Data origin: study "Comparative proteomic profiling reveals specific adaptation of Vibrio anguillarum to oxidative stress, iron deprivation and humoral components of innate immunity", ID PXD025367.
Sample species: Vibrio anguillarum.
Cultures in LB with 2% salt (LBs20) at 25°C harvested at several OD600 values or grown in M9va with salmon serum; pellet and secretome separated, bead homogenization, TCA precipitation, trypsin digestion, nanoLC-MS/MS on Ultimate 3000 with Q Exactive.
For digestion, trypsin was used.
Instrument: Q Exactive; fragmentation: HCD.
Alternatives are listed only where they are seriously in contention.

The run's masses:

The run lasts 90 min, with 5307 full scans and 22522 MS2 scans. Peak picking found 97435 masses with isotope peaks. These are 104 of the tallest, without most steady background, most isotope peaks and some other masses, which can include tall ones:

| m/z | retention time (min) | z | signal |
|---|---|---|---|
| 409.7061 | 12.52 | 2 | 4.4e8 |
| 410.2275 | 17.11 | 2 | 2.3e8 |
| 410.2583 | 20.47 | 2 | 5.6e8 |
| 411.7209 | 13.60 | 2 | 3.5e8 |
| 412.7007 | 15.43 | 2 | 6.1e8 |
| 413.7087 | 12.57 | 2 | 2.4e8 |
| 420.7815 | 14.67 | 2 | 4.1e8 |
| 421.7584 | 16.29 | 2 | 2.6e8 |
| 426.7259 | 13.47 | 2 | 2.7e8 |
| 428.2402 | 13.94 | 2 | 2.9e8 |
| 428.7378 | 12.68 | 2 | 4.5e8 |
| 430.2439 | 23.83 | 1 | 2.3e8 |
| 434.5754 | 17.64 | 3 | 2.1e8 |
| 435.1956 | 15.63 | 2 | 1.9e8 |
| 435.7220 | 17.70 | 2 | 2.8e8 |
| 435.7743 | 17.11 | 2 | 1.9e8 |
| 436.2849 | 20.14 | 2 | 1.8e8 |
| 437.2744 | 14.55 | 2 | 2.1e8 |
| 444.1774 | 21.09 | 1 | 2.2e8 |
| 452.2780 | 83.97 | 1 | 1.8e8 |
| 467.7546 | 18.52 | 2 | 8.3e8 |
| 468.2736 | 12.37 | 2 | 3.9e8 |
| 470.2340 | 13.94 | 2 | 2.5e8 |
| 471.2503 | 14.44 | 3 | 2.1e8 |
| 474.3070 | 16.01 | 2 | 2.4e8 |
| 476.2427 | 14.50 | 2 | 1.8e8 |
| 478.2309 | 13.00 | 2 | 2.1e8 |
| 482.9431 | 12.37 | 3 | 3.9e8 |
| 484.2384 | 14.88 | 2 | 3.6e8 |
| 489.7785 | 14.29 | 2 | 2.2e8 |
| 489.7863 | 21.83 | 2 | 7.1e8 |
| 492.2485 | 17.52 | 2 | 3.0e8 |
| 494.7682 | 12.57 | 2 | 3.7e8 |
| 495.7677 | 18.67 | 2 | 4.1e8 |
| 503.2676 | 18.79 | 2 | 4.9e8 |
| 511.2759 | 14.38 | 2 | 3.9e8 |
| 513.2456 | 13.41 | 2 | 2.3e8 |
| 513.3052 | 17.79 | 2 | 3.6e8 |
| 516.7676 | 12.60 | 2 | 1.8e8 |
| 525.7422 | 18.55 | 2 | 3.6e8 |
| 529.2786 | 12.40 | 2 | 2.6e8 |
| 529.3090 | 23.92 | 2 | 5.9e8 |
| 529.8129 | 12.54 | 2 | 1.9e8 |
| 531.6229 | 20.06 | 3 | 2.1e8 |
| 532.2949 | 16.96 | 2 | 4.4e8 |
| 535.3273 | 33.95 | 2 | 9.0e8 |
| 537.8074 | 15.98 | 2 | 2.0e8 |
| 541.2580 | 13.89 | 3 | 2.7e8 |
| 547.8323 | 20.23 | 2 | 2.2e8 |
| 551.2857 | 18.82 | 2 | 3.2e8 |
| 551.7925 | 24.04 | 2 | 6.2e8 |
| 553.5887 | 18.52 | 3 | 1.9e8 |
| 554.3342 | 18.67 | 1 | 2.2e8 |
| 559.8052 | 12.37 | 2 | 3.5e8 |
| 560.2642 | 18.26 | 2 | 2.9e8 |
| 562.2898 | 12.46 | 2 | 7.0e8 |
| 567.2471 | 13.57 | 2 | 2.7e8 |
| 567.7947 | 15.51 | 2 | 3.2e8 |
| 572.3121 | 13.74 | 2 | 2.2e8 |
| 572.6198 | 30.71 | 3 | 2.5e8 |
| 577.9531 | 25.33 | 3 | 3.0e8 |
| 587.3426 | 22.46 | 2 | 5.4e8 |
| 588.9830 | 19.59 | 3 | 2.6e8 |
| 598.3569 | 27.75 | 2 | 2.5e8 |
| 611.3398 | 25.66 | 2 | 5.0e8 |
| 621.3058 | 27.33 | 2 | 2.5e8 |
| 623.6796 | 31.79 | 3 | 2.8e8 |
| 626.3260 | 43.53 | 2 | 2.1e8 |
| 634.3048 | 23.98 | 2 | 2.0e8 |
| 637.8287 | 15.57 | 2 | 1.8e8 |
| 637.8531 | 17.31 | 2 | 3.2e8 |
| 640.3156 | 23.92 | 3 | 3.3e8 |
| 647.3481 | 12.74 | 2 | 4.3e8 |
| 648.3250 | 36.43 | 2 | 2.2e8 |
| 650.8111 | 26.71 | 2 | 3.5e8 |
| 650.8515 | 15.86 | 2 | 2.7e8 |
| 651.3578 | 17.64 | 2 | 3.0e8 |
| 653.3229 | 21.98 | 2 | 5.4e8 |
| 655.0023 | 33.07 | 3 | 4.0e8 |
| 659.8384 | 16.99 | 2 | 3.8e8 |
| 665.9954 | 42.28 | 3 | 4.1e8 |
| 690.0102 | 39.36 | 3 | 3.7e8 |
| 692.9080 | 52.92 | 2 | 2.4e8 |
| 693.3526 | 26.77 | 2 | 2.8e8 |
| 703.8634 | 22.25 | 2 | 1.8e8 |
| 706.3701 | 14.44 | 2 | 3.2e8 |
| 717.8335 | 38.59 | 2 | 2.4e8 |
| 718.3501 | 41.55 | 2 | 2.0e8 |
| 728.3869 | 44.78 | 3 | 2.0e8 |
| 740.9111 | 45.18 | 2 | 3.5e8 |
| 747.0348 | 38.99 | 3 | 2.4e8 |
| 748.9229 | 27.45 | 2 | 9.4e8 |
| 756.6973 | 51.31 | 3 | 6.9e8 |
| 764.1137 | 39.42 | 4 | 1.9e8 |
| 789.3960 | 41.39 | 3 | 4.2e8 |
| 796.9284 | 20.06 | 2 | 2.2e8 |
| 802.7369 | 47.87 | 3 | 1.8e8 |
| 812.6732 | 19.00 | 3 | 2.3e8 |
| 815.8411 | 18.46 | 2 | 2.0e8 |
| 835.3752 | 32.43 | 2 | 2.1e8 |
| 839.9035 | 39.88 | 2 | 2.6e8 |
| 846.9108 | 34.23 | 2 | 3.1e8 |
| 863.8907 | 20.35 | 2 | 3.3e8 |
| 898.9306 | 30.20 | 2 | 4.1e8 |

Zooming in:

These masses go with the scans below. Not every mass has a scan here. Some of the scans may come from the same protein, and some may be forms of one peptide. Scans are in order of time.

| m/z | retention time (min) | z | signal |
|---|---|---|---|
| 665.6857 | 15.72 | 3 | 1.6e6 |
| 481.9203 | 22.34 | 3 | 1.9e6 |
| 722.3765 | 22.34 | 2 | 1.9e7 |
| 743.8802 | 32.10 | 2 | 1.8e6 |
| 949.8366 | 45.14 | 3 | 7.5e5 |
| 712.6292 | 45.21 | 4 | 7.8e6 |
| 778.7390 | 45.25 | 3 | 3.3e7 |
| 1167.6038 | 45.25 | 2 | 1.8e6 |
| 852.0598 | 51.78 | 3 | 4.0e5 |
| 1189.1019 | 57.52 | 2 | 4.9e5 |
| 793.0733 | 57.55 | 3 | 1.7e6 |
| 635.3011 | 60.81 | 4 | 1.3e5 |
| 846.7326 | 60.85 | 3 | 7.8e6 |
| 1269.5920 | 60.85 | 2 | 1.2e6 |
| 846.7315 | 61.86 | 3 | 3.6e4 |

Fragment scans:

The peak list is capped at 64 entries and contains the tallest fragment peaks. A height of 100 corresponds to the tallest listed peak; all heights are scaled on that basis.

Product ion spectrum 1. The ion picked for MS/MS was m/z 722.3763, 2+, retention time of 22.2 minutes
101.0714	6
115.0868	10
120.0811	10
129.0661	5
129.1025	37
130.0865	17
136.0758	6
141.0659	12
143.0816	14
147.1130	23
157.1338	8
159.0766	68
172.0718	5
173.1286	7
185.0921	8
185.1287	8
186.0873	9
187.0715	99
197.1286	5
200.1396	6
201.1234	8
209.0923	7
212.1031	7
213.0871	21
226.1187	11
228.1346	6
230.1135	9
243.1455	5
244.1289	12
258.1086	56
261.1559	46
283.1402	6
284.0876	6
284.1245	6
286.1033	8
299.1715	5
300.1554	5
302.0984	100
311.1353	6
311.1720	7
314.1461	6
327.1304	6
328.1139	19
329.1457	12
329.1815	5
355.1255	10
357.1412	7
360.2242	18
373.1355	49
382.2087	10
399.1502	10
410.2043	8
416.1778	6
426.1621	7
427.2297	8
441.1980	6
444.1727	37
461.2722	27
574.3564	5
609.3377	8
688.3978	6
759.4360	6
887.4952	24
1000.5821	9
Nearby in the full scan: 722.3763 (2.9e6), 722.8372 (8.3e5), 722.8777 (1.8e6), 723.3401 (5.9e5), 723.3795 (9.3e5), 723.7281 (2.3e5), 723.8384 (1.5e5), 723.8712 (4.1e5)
Peak assignments: 147.1130: y1, 261.1559: y2, 360.2242: y3, 461.2722: y4, 574.3564: y5, 688.3978: y6, 759.4360: y7, 887.4952: y9, 1000.5821: y10, 187.0715: b2, 302.0984: b3, 373.1355: b4, 444.1727: b5, 129.1025: y1-H2O, 130.0865: y1-NH3, 243.1455: y2-H2O, 244.1289: y2-NH3, 284.0876: b3-H2O, 355.1255: b4-H2O, 426.1621: b5-H2O, 159.0766: a2, 416.1778: a5, 101.0714: int GA-CO, 115.0868: int AA-CO, 129.0661: int GA, 143.0816: int AA, 157.1338: int AL-CO, 173.1286: int TV-CO, 185.1287: int AL, 186.0873: int AN, 200.1396: int NI-CO, 201.1234: int TV, 228.1346: int NI, 258.1086: int ADA, 299.1715: int ANI, 311.1720: int NIT-H2O, 314.1461: int GAAN, 329.1457: int ADAA, 329.1815: int NIT
Interpretation: DADAALGAANITVNK
Confidence: 0.99
Protein: Serine hydroxymethyltransferase (glyA, A0ABD4QW97)

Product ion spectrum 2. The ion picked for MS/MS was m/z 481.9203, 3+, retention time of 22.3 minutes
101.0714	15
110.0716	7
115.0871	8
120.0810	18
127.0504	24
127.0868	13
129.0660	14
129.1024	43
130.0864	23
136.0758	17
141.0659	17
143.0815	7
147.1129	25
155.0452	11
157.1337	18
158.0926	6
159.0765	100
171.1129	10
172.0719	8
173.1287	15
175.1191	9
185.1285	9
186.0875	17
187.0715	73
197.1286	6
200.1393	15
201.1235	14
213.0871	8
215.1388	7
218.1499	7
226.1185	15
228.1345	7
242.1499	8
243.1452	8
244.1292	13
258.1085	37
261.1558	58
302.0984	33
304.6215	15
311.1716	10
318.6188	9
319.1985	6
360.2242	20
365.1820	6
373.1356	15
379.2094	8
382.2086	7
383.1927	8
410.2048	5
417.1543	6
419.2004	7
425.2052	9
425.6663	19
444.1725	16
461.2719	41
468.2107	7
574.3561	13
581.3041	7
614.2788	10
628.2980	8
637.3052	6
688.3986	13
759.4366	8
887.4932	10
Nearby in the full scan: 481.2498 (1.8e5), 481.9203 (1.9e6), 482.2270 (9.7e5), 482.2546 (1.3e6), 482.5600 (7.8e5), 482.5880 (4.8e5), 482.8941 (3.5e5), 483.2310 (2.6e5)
Same neutral mass as scan 1, at another charge and at about the same time. Shared peaks include that scan's y1, y2, y3, y4, y5, y6, y7 and y9.
Peak assignments: 147.1129: y1, 261.1558: y2, 360.2242: y3, 461.2719: y4, 574.3561: y5, 688.3986: y6, 759.4366: y7, 887.4932: y9, 187.0715: b2, 302.0984: b3, 373.1356: b4, 444.1725: b5, 614.2788: b7, 129.1024: y1-H2O, 130.0864: y1-NH3, 243.1452: y2-H2O, 244.1292: y2-NH3, 159.0765: a2, 101.0714: int GA-CO, 115.0871: int AA-CO, 129.0660: int GA, 143.0815: int AA, 157.1337: int AL-CO, 158.0926: int AN-CO, 171.1129: int LG, 173.1287: int TV-CO, 185.1285: int AL, 186.0875: int AN, 197.1286: int IT-H2O, 200.1393: int NI-CO, 201.1235: int TV, 215.1388: int IT, 228.1345: int NI, 242.1499: int ALG, 258.1085: int ADA
Interpretation: DADAALGAANITVNK
Confidence: 0.99
Protein: Serine hydroxymethyltransferase (glyA, A0ABD4QW97)

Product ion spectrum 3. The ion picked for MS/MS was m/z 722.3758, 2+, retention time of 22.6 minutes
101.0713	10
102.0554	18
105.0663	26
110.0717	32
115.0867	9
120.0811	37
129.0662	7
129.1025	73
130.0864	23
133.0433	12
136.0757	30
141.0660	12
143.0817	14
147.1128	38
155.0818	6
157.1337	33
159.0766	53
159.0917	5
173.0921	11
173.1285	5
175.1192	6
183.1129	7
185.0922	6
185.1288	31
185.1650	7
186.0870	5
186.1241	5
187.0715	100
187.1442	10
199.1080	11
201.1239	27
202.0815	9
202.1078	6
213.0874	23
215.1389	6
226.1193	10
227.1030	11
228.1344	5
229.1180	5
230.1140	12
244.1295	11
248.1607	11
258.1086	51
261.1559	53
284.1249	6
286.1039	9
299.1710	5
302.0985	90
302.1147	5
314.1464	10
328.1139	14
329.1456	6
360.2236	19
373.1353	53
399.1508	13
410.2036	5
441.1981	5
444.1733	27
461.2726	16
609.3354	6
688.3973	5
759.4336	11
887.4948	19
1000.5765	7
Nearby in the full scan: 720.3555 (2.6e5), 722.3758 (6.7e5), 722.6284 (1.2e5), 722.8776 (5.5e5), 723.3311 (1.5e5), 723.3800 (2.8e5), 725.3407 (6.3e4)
Same precursor as scan 1 and at about the same time. The peaks in common include that scan's y1, y2, y3, y4, y6, y7, y9 and y10.
Peak assignments: 147.1128: y1, 261.1559: y2, 360.2236: y3, 461.2726: y4, 688.3973: y6, 759.4336: y7, 887.4948: y9, 1000.5765: y10, 187.0715: b2, 302.0985: b3, 373.1353: b4, 444.1733: b5, 129.1025: y1-H2O, 130.0864: y1-NH3, 244.1295: y2-NH3, 159.0766: a2, 101.0713: int GA-CO, 115.0867: int AA-CO, 129.0662: int GA, 143.0817: int AA, 157.1337: int AL-CO, 173.1285: int TV-CO, 183.1129: int TV-H2O, 185.1288: int AL, 186.0870: int AN, 187.1442: int IT-CO, 201.1239: int TV, 215.1389: int IT, 228.1344: int NI, 258.1086: int ADA, 299.1710: int ANI, 314.1464: int GAAN, 329.1456: int ADAA
Interpretation: DADAALGAANITVNK
Confidence: 0.99
Protein: Serine hydroxymethyltransferase (glyA, A0ABD4QW97)

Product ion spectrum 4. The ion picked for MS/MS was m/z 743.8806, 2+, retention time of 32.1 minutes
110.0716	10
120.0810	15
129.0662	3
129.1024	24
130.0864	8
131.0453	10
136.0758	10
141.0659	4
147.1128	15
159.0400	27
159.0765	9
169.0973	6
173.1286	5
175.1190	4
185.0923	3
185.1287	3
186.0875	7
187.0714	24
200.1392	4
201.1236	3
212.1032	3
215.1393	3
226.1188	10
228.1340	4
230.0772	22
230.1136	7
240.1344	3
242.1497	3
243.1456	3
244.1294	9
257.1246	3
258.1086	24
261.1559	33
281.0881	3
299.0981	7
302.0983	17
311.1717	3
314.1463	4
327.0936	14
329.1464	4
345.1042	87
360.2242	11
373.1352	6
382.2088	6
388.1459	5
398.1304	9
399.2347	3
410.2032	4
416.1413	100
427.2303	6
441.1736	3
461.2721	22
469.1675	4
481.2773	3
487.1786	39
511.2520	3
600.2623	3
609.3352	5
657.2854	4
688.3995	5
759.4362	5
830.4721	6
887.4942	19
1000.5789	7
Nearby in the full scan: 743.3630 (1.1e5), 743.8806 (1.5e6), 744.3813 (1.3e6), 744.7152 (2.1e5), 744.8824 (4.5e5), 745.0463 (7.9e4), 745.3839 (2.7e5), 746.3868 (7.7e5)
Relative to scan 2, this peptide measures about 43.01 Da heavier. Recurring here: that scan's y1, y2, y3, y4, y6, y7 and y9. Shifted by that mass: scan 2's b2 to 230.0772, b3 to 345.1042, b4 to 416.1413, b5 to 487.1786, b7 to 657.2854.
Peak assignments: 147.1128: y1, 261.1559: y2, 360.2242: y3, 461.2721: y4, 688.3995: y6, 759.4362: y7, 830.4721: y8, 887.4942: y9, 1000.5789: y10, 159.0400: b1, 230.0772: b2, 345.1042: b3, 416.1413: b4, 487.1786: b5, 600.2623: b6, 657.2854: b7, 129.1024: y1-H2O, 130.0864: y1-NH3, 243.1456: y2-H2O, 244.1294: y2-NH3, 327.0936: b3-H2O, 398.1304: b4-H2O, 469.1675: b5-H2O, 131.0453: a1, 388.1459: a4, 129.0662: int GA, 159.0765: int AD-CO, 173.1286: int TV-CO, 185.1287: int AL, 186.0875: int AN, 187.0714: int AD, 200.1392: int NI-CO, 201.1236: int TV, 215.1393: int IT, 228.1340: int NI, 242.1497: int ALG, 257.1246: int AAN, 258.1086: int ADA, 314.1463: int GAAN, 329.1464: int ADAA
Interpretation: (+43.01)-DADAALGAANITVNK
Confidence: 0.90
Protein: Serine hydroxymethyltransferase (glyA, A0ABD4QW97)

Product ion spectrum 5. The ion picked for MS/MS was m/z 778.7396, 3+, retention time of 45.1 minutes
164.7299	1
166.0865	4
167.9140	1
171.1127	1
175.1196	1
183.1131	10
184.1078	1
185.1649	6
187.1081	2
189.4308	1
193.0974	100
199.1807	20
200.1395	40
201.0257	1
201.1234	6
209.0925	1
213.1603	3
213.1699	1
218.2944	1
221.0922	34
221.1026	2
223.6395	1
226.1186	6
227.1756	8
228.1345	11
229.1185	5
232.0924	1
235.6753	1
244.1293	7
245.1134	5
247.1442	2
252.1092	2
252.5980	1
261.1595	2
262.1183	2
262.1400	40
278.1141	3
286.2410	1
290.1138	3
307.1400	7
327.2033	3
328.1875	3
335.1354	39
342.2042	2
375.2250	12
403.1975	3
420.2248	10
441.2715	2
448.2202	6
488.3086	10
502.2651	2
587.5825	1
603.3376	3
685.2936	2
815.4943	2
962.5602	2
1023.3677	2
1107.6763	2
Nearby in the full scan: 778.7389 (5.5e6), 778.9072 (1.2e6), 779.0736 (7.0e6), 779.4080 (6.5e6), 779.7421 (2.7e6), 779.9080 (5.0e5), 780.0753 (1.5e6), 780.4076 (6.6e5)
Peak assignments: 262.1400: y2, 375.2250: y3, 488.3086: y4, 603.3376: y5, 815.4943: y7, 962.5602: y8, 221.0922: b2, 335.1354: b3, 448.2202: b4, 244.1293: y2-H2O, 245.1134: y2-NH3, 193.0974: a2, 307.1400: a3, 420.2248: a4, 185.1649: int IV-CO, 187.1081: int VS, 199.1807: int LI-CO, 200.1395: int NI-CO, 201.1234: int DL-CO, 213.1603: int IV, 227.1756: int LI, 228.1345: int NI, 229.1185: int DL, 232.0924: int SGS, 252.1092: int NH, 261.1595: int LF, 278.1141: int YN, 327.2033: int NIV, 328.1875: int LVD, 342.2042: int DLI, 441.2715: int LVDL
Interpretation: GYNIVSGSTENHLFLVDLIDK
Confidence: 0.90
Protein: Serine hydroxymethyltransferase (glyA, A0ABD4QW97)

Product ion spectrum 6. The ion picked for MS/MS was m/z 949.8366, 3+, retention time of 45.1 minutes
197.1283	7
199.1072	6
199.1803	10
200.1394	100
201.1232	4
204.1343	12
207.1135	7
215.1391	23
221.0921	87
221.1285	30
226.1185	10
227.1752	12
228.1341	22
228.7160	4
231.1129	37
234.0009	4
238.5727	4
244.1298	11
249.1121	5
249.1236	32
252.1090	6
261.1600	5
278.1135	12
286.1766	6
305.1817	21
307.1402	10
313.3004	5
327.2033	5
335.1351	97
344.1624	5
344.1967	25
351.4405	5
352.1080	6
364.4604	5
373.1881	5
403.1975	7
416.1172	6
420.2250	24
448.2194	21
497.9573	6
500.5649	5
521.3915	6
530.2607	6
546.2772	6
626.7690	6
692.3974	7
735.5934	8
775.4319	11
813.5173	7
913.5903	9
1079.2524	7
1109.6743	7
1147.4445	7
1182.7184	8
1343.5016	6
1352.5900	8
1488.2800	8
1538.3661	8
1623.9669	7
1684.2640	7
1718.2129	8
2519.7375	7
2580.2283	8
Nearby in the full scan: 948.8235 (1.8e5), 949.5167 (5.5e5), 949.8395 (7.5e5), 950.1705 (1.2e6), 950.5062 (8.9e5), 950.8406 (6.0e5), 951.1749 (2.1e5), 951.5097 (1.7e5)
Against scan 5, this peptide measures about 513.29 Da heavier. Shared peaks include that scan's b2, b3 and b4. Moved by the same mass: scan 5's y2 to 775.4319 (y7 here).
Peak assignments: 204.1343: y2, 305.1817: y3, 775.4319: y7, 221.0921: b2, 335.1351: b3, 448.2194: b4, 201.1232: y4-NH3²⁺, 530.2607: b5-NH3, 307.1402: a3, 420.2250: a4, 226.1185: int VSG-H2O, 244.1298: int VSG, 327.2033: int NIV
Interpretation: GYNIVSGSTENHLFLVDLIDKNITGK
Confidence: 0.60
Protein: Serine hydroxymethyltransferase (glyA, A0ABD4QW97), if the peptide is right

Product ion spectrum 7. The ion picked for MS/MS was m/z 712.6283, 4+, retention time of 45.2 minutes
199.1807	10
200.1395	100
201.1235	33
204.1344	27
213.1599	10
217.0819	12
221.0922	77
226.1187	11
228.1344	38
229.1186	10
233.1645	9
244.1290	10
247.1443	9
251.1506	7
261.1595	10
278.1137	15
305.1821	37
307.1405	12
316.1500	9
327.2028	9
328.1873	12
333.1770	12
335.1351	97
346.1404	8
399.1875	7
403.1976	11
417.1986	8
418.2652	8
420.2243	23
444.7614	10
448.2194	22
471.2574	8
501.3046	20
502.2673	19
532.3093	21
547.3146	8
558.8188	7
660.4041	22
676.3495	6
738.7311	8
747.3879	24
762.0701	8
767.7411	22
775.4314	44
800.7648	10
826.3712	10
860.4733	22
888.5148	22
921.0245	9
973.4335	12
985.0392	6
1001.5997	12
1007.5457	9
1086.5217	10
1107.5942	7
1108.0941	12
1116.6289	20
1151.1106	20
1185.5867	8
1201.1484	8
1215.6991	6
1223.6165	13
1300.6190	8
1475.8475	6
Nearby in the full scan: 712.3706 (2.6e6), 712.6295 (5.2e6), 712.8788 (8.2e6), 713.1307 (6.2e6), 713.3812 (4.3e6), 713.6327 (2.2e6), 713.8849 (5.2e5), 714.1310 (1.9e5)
Relative to scan 5, this peptide measures about 513.29 Da heavier. The peaks in common include scan 5's b2, b3 and b4. Moved by the same mass: scan 5's y2 to 775.4314 (y7 here), y3 to 888.5148 (y8 here), y4 to 1001.5997 (y9 here), y5 to 1116.6289 (y10 here), y8 to 1475.8475 (y13 here).
Peak assignments: 204.1344: y2, 305.1821: y3, 418.2652: y4, 532.3093: y5, 660.4041: y6, 775.4314: y7, 888.5148: y8, 444.7614: y8²⁺, 1001.5997: y9, 501.3046: y9²⁺, 1116.6289: y10, 558.8188: y10²⁺, 1215.6991: y11, 1475.8475: y13, 985.0392: y17²⁺, 1107.5942: y20²⁺, 738.7311: y20³⁺, 1151.1106: y21²⁺, 767.7411: y21³⁺, 800.7648: y22³⁺, 221.0922: b2, 335.1351: b3, 448.2194: b4, 201.1235: y4-NH3²⁺, 307.1405: a3, 420.2243: a4, 200.1395: int NI-CO, 213.1599: int IV, 228.1344: int NI, 229.1186: int DL, 233.1645: int LF-CO, 244.1290: int DK, 251.1506: int HL, 261.1595: int LF, 278.1137: int YN, 327.2028: int NIV, 328.1873: int LVD, 471.2574: int IDKN, 1108.0941: y20²⁺ M+1
Interpretation: GYNIVSGSTENHLFLVDLIDKNITGK
Confidence: 0.99
Protein: Serine hydroxymethyltransferase (glyA, A0ABD4QW97)

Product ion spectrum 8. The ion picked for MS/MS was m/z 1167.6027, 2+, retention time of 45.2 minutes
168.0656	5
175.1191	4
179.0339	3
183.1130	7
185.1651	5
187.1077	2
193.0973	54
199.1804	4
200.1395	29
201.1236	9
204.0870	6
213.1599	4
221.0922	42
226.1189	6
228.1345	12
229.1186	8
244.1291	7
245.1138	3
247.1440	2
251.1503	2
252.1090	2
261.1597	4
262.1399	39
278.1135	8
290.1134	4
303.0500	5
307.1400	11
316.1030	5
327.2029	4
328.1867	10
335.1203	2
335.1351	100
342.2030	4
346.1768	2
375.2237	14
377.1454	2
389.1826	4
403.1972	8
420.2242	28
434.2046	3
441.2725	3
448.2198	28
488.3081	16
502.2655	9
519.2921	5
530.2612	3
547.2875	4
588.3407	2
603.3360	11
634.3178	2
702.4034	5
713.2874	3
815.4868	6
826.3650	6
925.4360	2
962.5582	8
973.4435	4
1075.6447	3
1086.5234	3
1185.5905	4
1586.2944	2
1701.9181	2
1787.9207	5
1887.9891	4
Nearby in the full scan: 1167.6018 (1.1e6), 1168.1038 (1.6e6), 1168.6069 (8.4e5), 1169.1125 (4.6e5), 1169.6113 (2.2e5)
The same neutral mass as scan 5, at another charge and at about the same time. Recurring here: that scan's b3, b4, y2, y3, y4, y5, y7 and y8.
Peak assignments: 262.1399: y2, 375.2237: y3, 488.3081: y4, 603.3360: y5, 702.4034: y6, 815.4868: y7, 962.5582: y8, 1075.6447: y9, 1787.9207: y16, 221.0922: b2, 335.1351: b3, 448.2198: b4, 547.2875: b5, 634.3178: b6, 244.1291: y2-H2O, 245.1138: y2-NH3, 530.2612: b5-NH3, 193.0973: a2, 307.1400: a3, 420.2242: a4, 519.2921: a5, 185.1651: int IV-CO, 187.1077: int VS, 200.1395: int NI-CO, 201.1236: int DL-CO, 213.1599: int IV, 228.1345: int NI, 229.1186: int DL, 251.1503: int HL, 252.1090: int NH, 261.1597: int LF, 278.1135: int YN, 327.2029: int NIV, 328.1867: int LVD, 342.2030: int DLI, 441.2725: int LVDL
Interpretation: GYNIVSGSTENHLFLVDLIDK
Confidence: 0.99
Protein: Serine hydroxymethyltransferase (glyA, A0ABD4QW97)

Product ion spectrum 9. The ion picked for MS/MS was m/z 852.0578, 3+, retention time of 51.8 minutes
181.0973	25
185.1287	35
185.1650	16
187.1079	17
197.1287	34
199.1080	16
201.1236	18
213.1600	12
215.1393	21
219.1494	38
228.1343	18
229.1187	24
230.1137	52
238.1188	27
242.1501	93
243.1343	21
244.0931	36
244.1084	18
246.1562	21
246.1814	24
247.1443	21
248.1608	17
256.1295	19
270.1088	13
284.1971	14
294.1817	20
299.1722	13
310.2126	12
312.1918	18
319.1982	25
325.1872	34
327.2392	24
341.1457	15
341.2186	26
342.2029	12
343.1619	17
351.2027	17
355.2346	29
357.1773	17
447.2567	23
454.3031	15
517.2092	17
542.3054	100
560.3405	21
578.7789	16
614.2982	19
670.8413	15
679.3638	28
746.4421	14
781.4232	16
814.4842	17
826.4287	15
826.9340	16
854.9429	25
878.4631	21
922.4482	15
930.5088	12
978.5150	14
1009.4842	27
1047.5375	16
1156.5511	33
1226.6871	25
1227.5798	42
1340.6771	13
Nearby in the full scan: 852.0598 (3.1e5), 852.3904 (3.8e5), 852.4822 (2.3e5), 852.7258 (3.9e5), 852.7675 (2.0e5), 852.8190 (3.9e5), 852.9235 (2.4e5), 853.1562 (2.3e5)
Peak assignments: 248.1608: y2, 319.1982: y3, 447.2567: y4, 560.3405: y5, 746.4421: y7, 1047.5375: y10, 185.1287: b2
Interpretation: ALAGWMC(+57.02)DILDNM(+15.99)GDESVIQATK
Confidence: 0.50
Competing matches: ALAGWM(+15.99)C(+57.02)DILDNMGDESVIQATK (0.40)
Protein: Serine hydroxymethyltransferase (glyA, A0ABD4QW97)
Probable second peptide in the scan: AGLLVELANLPTHPESVPINMLVK (3+), giving 242.1501: b3, 246.1814: y2, 355.2346: b4, 454.3031: b5, 814.4842: y7, 1226.6871: y11

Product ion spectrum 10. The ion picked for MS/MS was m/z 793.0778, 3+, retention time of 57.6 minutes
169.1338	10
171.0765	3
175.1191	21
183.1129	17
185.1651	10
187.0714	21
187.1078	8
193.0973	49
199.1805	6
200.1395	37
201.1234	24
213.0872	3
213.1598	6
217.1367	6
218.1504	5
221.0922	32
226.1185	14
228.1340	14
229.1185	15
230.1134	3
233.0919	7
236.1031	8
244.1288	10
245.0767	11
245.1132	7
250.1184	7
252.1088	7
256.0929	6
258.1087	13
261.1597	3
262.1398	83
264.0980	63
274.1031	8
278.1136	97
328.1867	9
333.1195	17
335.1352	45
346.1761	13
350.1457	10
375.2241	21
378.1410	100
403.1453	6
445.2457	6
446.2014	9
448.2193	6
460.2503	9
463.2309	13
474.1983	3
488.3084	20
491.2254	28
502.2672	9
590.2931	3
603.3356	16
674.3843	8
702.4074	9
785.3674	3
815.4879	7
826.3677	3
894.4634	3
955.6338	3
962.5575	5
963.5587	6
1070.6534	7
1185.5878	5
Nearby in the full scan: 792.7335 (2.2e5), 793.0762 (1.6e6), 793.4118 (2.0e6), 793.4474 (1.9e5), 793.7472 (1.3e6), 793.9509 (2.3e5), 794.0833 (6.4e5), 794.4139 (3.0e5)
Against scan 5, this peptide measures about 43.01 Da heavier. Recurring here: that scan's y2, y3, y4, y5, y7 and y8. Moved by the same mass: scan 5's b3 to 378.1410, b4 to 491.2254.
Peak assignments: 262.1398: y2, 375.2241: y3, 488.3084: y4, 603.3356: y5, 702.4074: y6, 815.4879: y7, 962.5575: y8, 894.4634: y16²⁺, 264.0980: b2, 378.1410: b3, 491.2254: b4, 590.2931: b5, 244.1288: y2-H2O, 245.1132: y2-NH3, 474.1983: b4-NH3, 236.1031: a2, 350.1457: a3, 463.2309: a4, 328.1867: int LVD, 963.5587: y8 M+1
Interpretation: (+43.01)-GYNIVSGSTENHLFLVDLIDK
Confidence: 0.85
Protein: Serine hydroxymethyltransferase (glyA, A0ABD4QW97)

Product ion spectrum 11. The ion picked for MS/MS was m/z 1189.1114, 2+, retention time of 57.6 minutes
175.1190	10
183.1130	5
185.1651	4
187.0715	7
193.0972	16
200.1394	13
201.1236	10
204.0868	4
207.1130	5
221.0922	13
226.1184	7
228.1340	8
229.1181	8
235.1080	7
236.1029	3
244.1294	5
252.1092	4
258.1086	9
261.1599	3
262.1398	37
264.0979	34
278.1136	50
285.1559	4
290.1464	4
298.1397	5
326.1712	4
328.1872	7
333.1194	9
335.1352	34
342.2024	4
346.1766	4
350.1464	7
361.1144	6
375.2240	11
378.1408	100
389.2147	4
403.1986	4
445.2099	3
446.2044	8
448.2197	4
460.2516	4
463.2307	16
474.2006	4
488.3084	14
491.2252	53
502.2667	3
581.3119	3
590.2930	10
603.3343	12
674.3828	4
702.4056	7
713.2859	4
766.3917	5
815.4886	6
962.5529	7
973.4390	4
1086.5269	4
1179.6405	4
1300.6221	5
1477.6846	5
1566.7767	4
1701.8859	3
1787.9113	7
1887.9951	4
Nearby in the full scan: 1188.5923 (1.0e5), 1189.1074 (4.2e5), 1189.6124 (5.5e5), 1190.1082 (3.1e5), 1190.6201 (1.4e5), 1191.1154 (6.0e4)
The same neutral mass as scan 10, at another charge and at about the same time. The peaks in common include that scan's b5, y2, y3, y4, y5, y6, y7 and y8.
Peak assignments: 262.1398: y2, 375.2240: y3, 488.3084: y4, 603.3343: y5, 702.4056: y6, 815.4886: y7, 962.5529: y8, 1787.9113: y16, 264.0979: b2, 378.1408: b3, 491.2252: b4, 590.2930: b5, 244.1294: y2-H2O, 361.1144: b3-NH3, 474.2006: b4-NH3, 236.1029: a2, 350.1464: a3, 463.2307: a4, 200.1394: int NI-CO, 201.1236: int DL-CO, 228.1340: int NI, 229.1181: int DL, 252.1092: int NH, 261.1599: int LF, 278.1136: int YN, 328.1872: int LVD, 342.2024: int DLI
Interpretation: (+43.01)-GYNIVSGSTENHLFLVDLIDK
Confidence: 0.90
Protein: Serine hydroxymethyltransferase (glyA, A0ABD4QW97)

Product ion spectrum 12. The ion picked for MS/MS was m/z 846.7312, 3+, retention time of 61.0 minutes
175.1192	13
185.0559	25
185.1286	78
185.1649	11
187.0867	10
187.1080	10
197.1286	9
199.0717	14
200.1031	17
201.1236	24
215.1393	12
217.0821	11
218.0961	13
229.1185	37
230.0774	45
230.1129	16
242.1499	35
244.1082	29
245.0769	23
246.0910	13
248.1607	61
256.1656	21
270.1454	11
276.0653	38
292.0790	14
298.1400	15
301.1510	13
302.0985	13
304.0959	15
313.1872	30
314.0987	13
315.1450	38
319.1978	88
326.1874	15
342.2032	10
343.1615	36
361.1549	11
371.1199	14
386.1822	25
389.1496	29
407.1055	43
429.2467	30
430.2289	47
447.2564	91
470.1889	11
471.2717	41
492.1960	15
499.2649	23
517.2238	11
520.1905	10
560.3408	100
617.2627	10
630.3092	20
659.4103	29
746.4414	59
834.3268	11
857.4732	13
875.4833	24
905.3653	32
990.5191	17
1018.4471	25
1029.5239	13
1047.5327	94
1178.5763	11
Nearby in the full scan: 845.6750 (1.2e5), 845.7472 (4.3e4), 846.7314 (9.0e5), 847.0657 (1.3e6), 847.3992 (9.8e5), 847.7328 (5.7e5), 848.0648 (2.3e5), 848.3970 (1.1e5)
Peak assignments: 248.1607: y2, 319.1978: y3, 447.2564: y4, 560.3408: y5, 659.4103: y6, 746.4414: y7, 875.4833: y8, 990.5191: y9, 1047.5327: y10, 1178.5763: y11, 185.1286: b2, 256.1656: b3, 313.1872: b4, 499.2649: b5, 630.3092: b6, 905.3653: b8, 1018.4471: b9, 429.2467: y4-H2O, 430.2289: y4-NH3, 857.4732: y8-H2O, 1029.5239: y10-H2O, 471.2717: a5, 187.1080: int SV, 199.0717: int ES-H2O, 200.1031: int QA, 201.1236: int DI-CO, 217.0821: int ES, 218.0961: int NM-CO, 229.1185: int DI, 230.0774: int DN, 242.1499: int IQ, 244.1082: int GW, 245.0769: int DE, 246.0910: int NM, 276.0653: int C(+57.02)D, 292.0790: int MC(+57.02), 301.1510: int QAT, 302.0985: int GDE, 304.0959: int MGD, 315.1450: int AGW, 342.2032: int DIL, 343.1615: int LDN, 389.1496: int C(+57.02)DI, 407.1055: int MC(+57.02)D, 520.1905: int MC(+57.02)DI
Interpretation: ALAGWMC(+57.02)DILDNMGDESVIQATK
Confidence: 0.99
Protein: Serine hydroxymethyltransferase (glyA, A0ABD4QW97)

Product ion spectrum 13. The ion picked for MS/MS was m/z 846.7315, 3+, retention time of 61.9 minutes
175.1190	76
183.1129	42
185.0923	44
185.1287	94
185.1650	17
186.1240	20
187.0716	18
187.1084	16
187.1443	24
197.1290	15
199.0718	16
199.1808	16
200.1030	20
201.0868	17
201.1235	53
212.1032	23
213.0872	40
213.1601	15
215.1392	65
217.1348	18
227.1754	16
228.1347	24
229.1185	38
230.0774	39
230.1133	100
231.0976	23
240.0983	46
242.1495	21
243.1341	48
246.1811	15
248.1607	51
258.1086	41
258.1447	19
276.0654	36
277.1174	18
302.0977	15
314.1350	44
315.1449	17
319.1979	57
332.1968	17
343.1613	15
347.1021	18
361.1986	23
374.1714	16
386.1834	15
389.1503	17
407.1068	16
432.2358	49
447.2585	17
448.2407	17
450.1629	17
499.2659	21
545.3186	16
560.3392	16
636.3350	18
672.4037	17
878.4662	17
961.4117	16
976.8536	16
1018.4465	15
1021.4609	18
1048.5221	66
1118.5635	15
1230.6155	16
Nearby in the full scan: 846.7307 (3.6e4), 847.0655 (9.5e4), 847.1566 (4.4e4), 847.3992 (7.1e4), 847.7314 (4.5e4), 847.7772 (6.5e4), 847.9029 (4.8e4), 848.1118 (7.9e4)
The same precursor as scan 12. The peaks in common include that scan's b2, b5, b9, y2, y3, y4 and y5.
Peak assignments: 248.1607: y2, 319.1979: y3, 447.2585: y4, 560.3392: y5, 185.1287: b2, 499.2659: b5, 1018.4465: b9
Interpretation: ALAGWMC(+57.02)DILDNMGDESVIQATK
Confidence: 0.90
Protein: Serine hydroxymethyltransferase (glyA, A0ABD4QW97)

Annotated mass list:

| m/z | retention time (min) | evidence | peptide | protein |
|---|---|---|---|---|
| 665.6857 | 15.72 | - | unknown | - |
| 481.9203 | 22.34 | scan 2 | DADAALGAANITVNK | glyA |
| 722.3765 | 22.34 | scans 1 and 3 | DADAALGAANITVNK | glyA |
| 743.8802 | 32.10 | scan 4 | (+43.01)-DADAALGAANITVNK | glyA |
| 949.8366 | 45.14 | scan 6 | GYNIVSGSTENHLFLVDLIDKNITGK (uncertain) | glyA, if the peptide is right |
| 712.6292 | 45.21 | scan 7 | GYNIVSGSTENHLFLVDLIDKNITGK | glyA |
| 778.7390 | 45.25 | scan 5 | GYNIVSGSTENHLFLVDLIDK | glyA |
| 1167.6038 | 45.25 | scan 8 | GYNIVSGSTENHLFLVDLIDK | glyA |
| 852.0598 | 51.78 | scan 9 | ALAGWMC(+57.02)DILDNM(+15.99)GDESVIQATK (site uncertain) | glyA |
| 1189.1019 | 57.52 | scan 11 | (+43.01)-GYNIVSGSTENHLFLVDLIDK | glyA |
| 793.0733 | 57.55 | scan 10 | (+43.01)-GYNIVSGSTENHLFLVDLIDK | glyA |
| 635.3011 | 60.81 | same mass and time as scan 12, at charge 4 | ALAGWMC(+57.02)DILDNMGDESVIQATK | glyA |
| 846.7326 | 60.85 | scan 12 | ALAGWMC(+57.02)DILDNMGDESVIQATK | glyA |
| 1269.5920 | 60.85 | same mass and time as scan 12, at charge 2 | ALAGWMC(+57.02)DILDNMGDESVIQATK | glyA |
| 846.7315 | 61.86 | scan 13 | ALAGWMC(+57.02)DILDNMGDESVIQATK | glyA |

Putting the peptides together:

- Scans 1, 2, 3, 4, 5, 7, 8, 9, 10, 11, 12 and 13: 4 peptides of Serine hydroxymethyltransferase (glyA, A0ABD4QW97). These scans cover residues 305-345 and 380-402 of its 416 residues. Scan 6 may belong here too.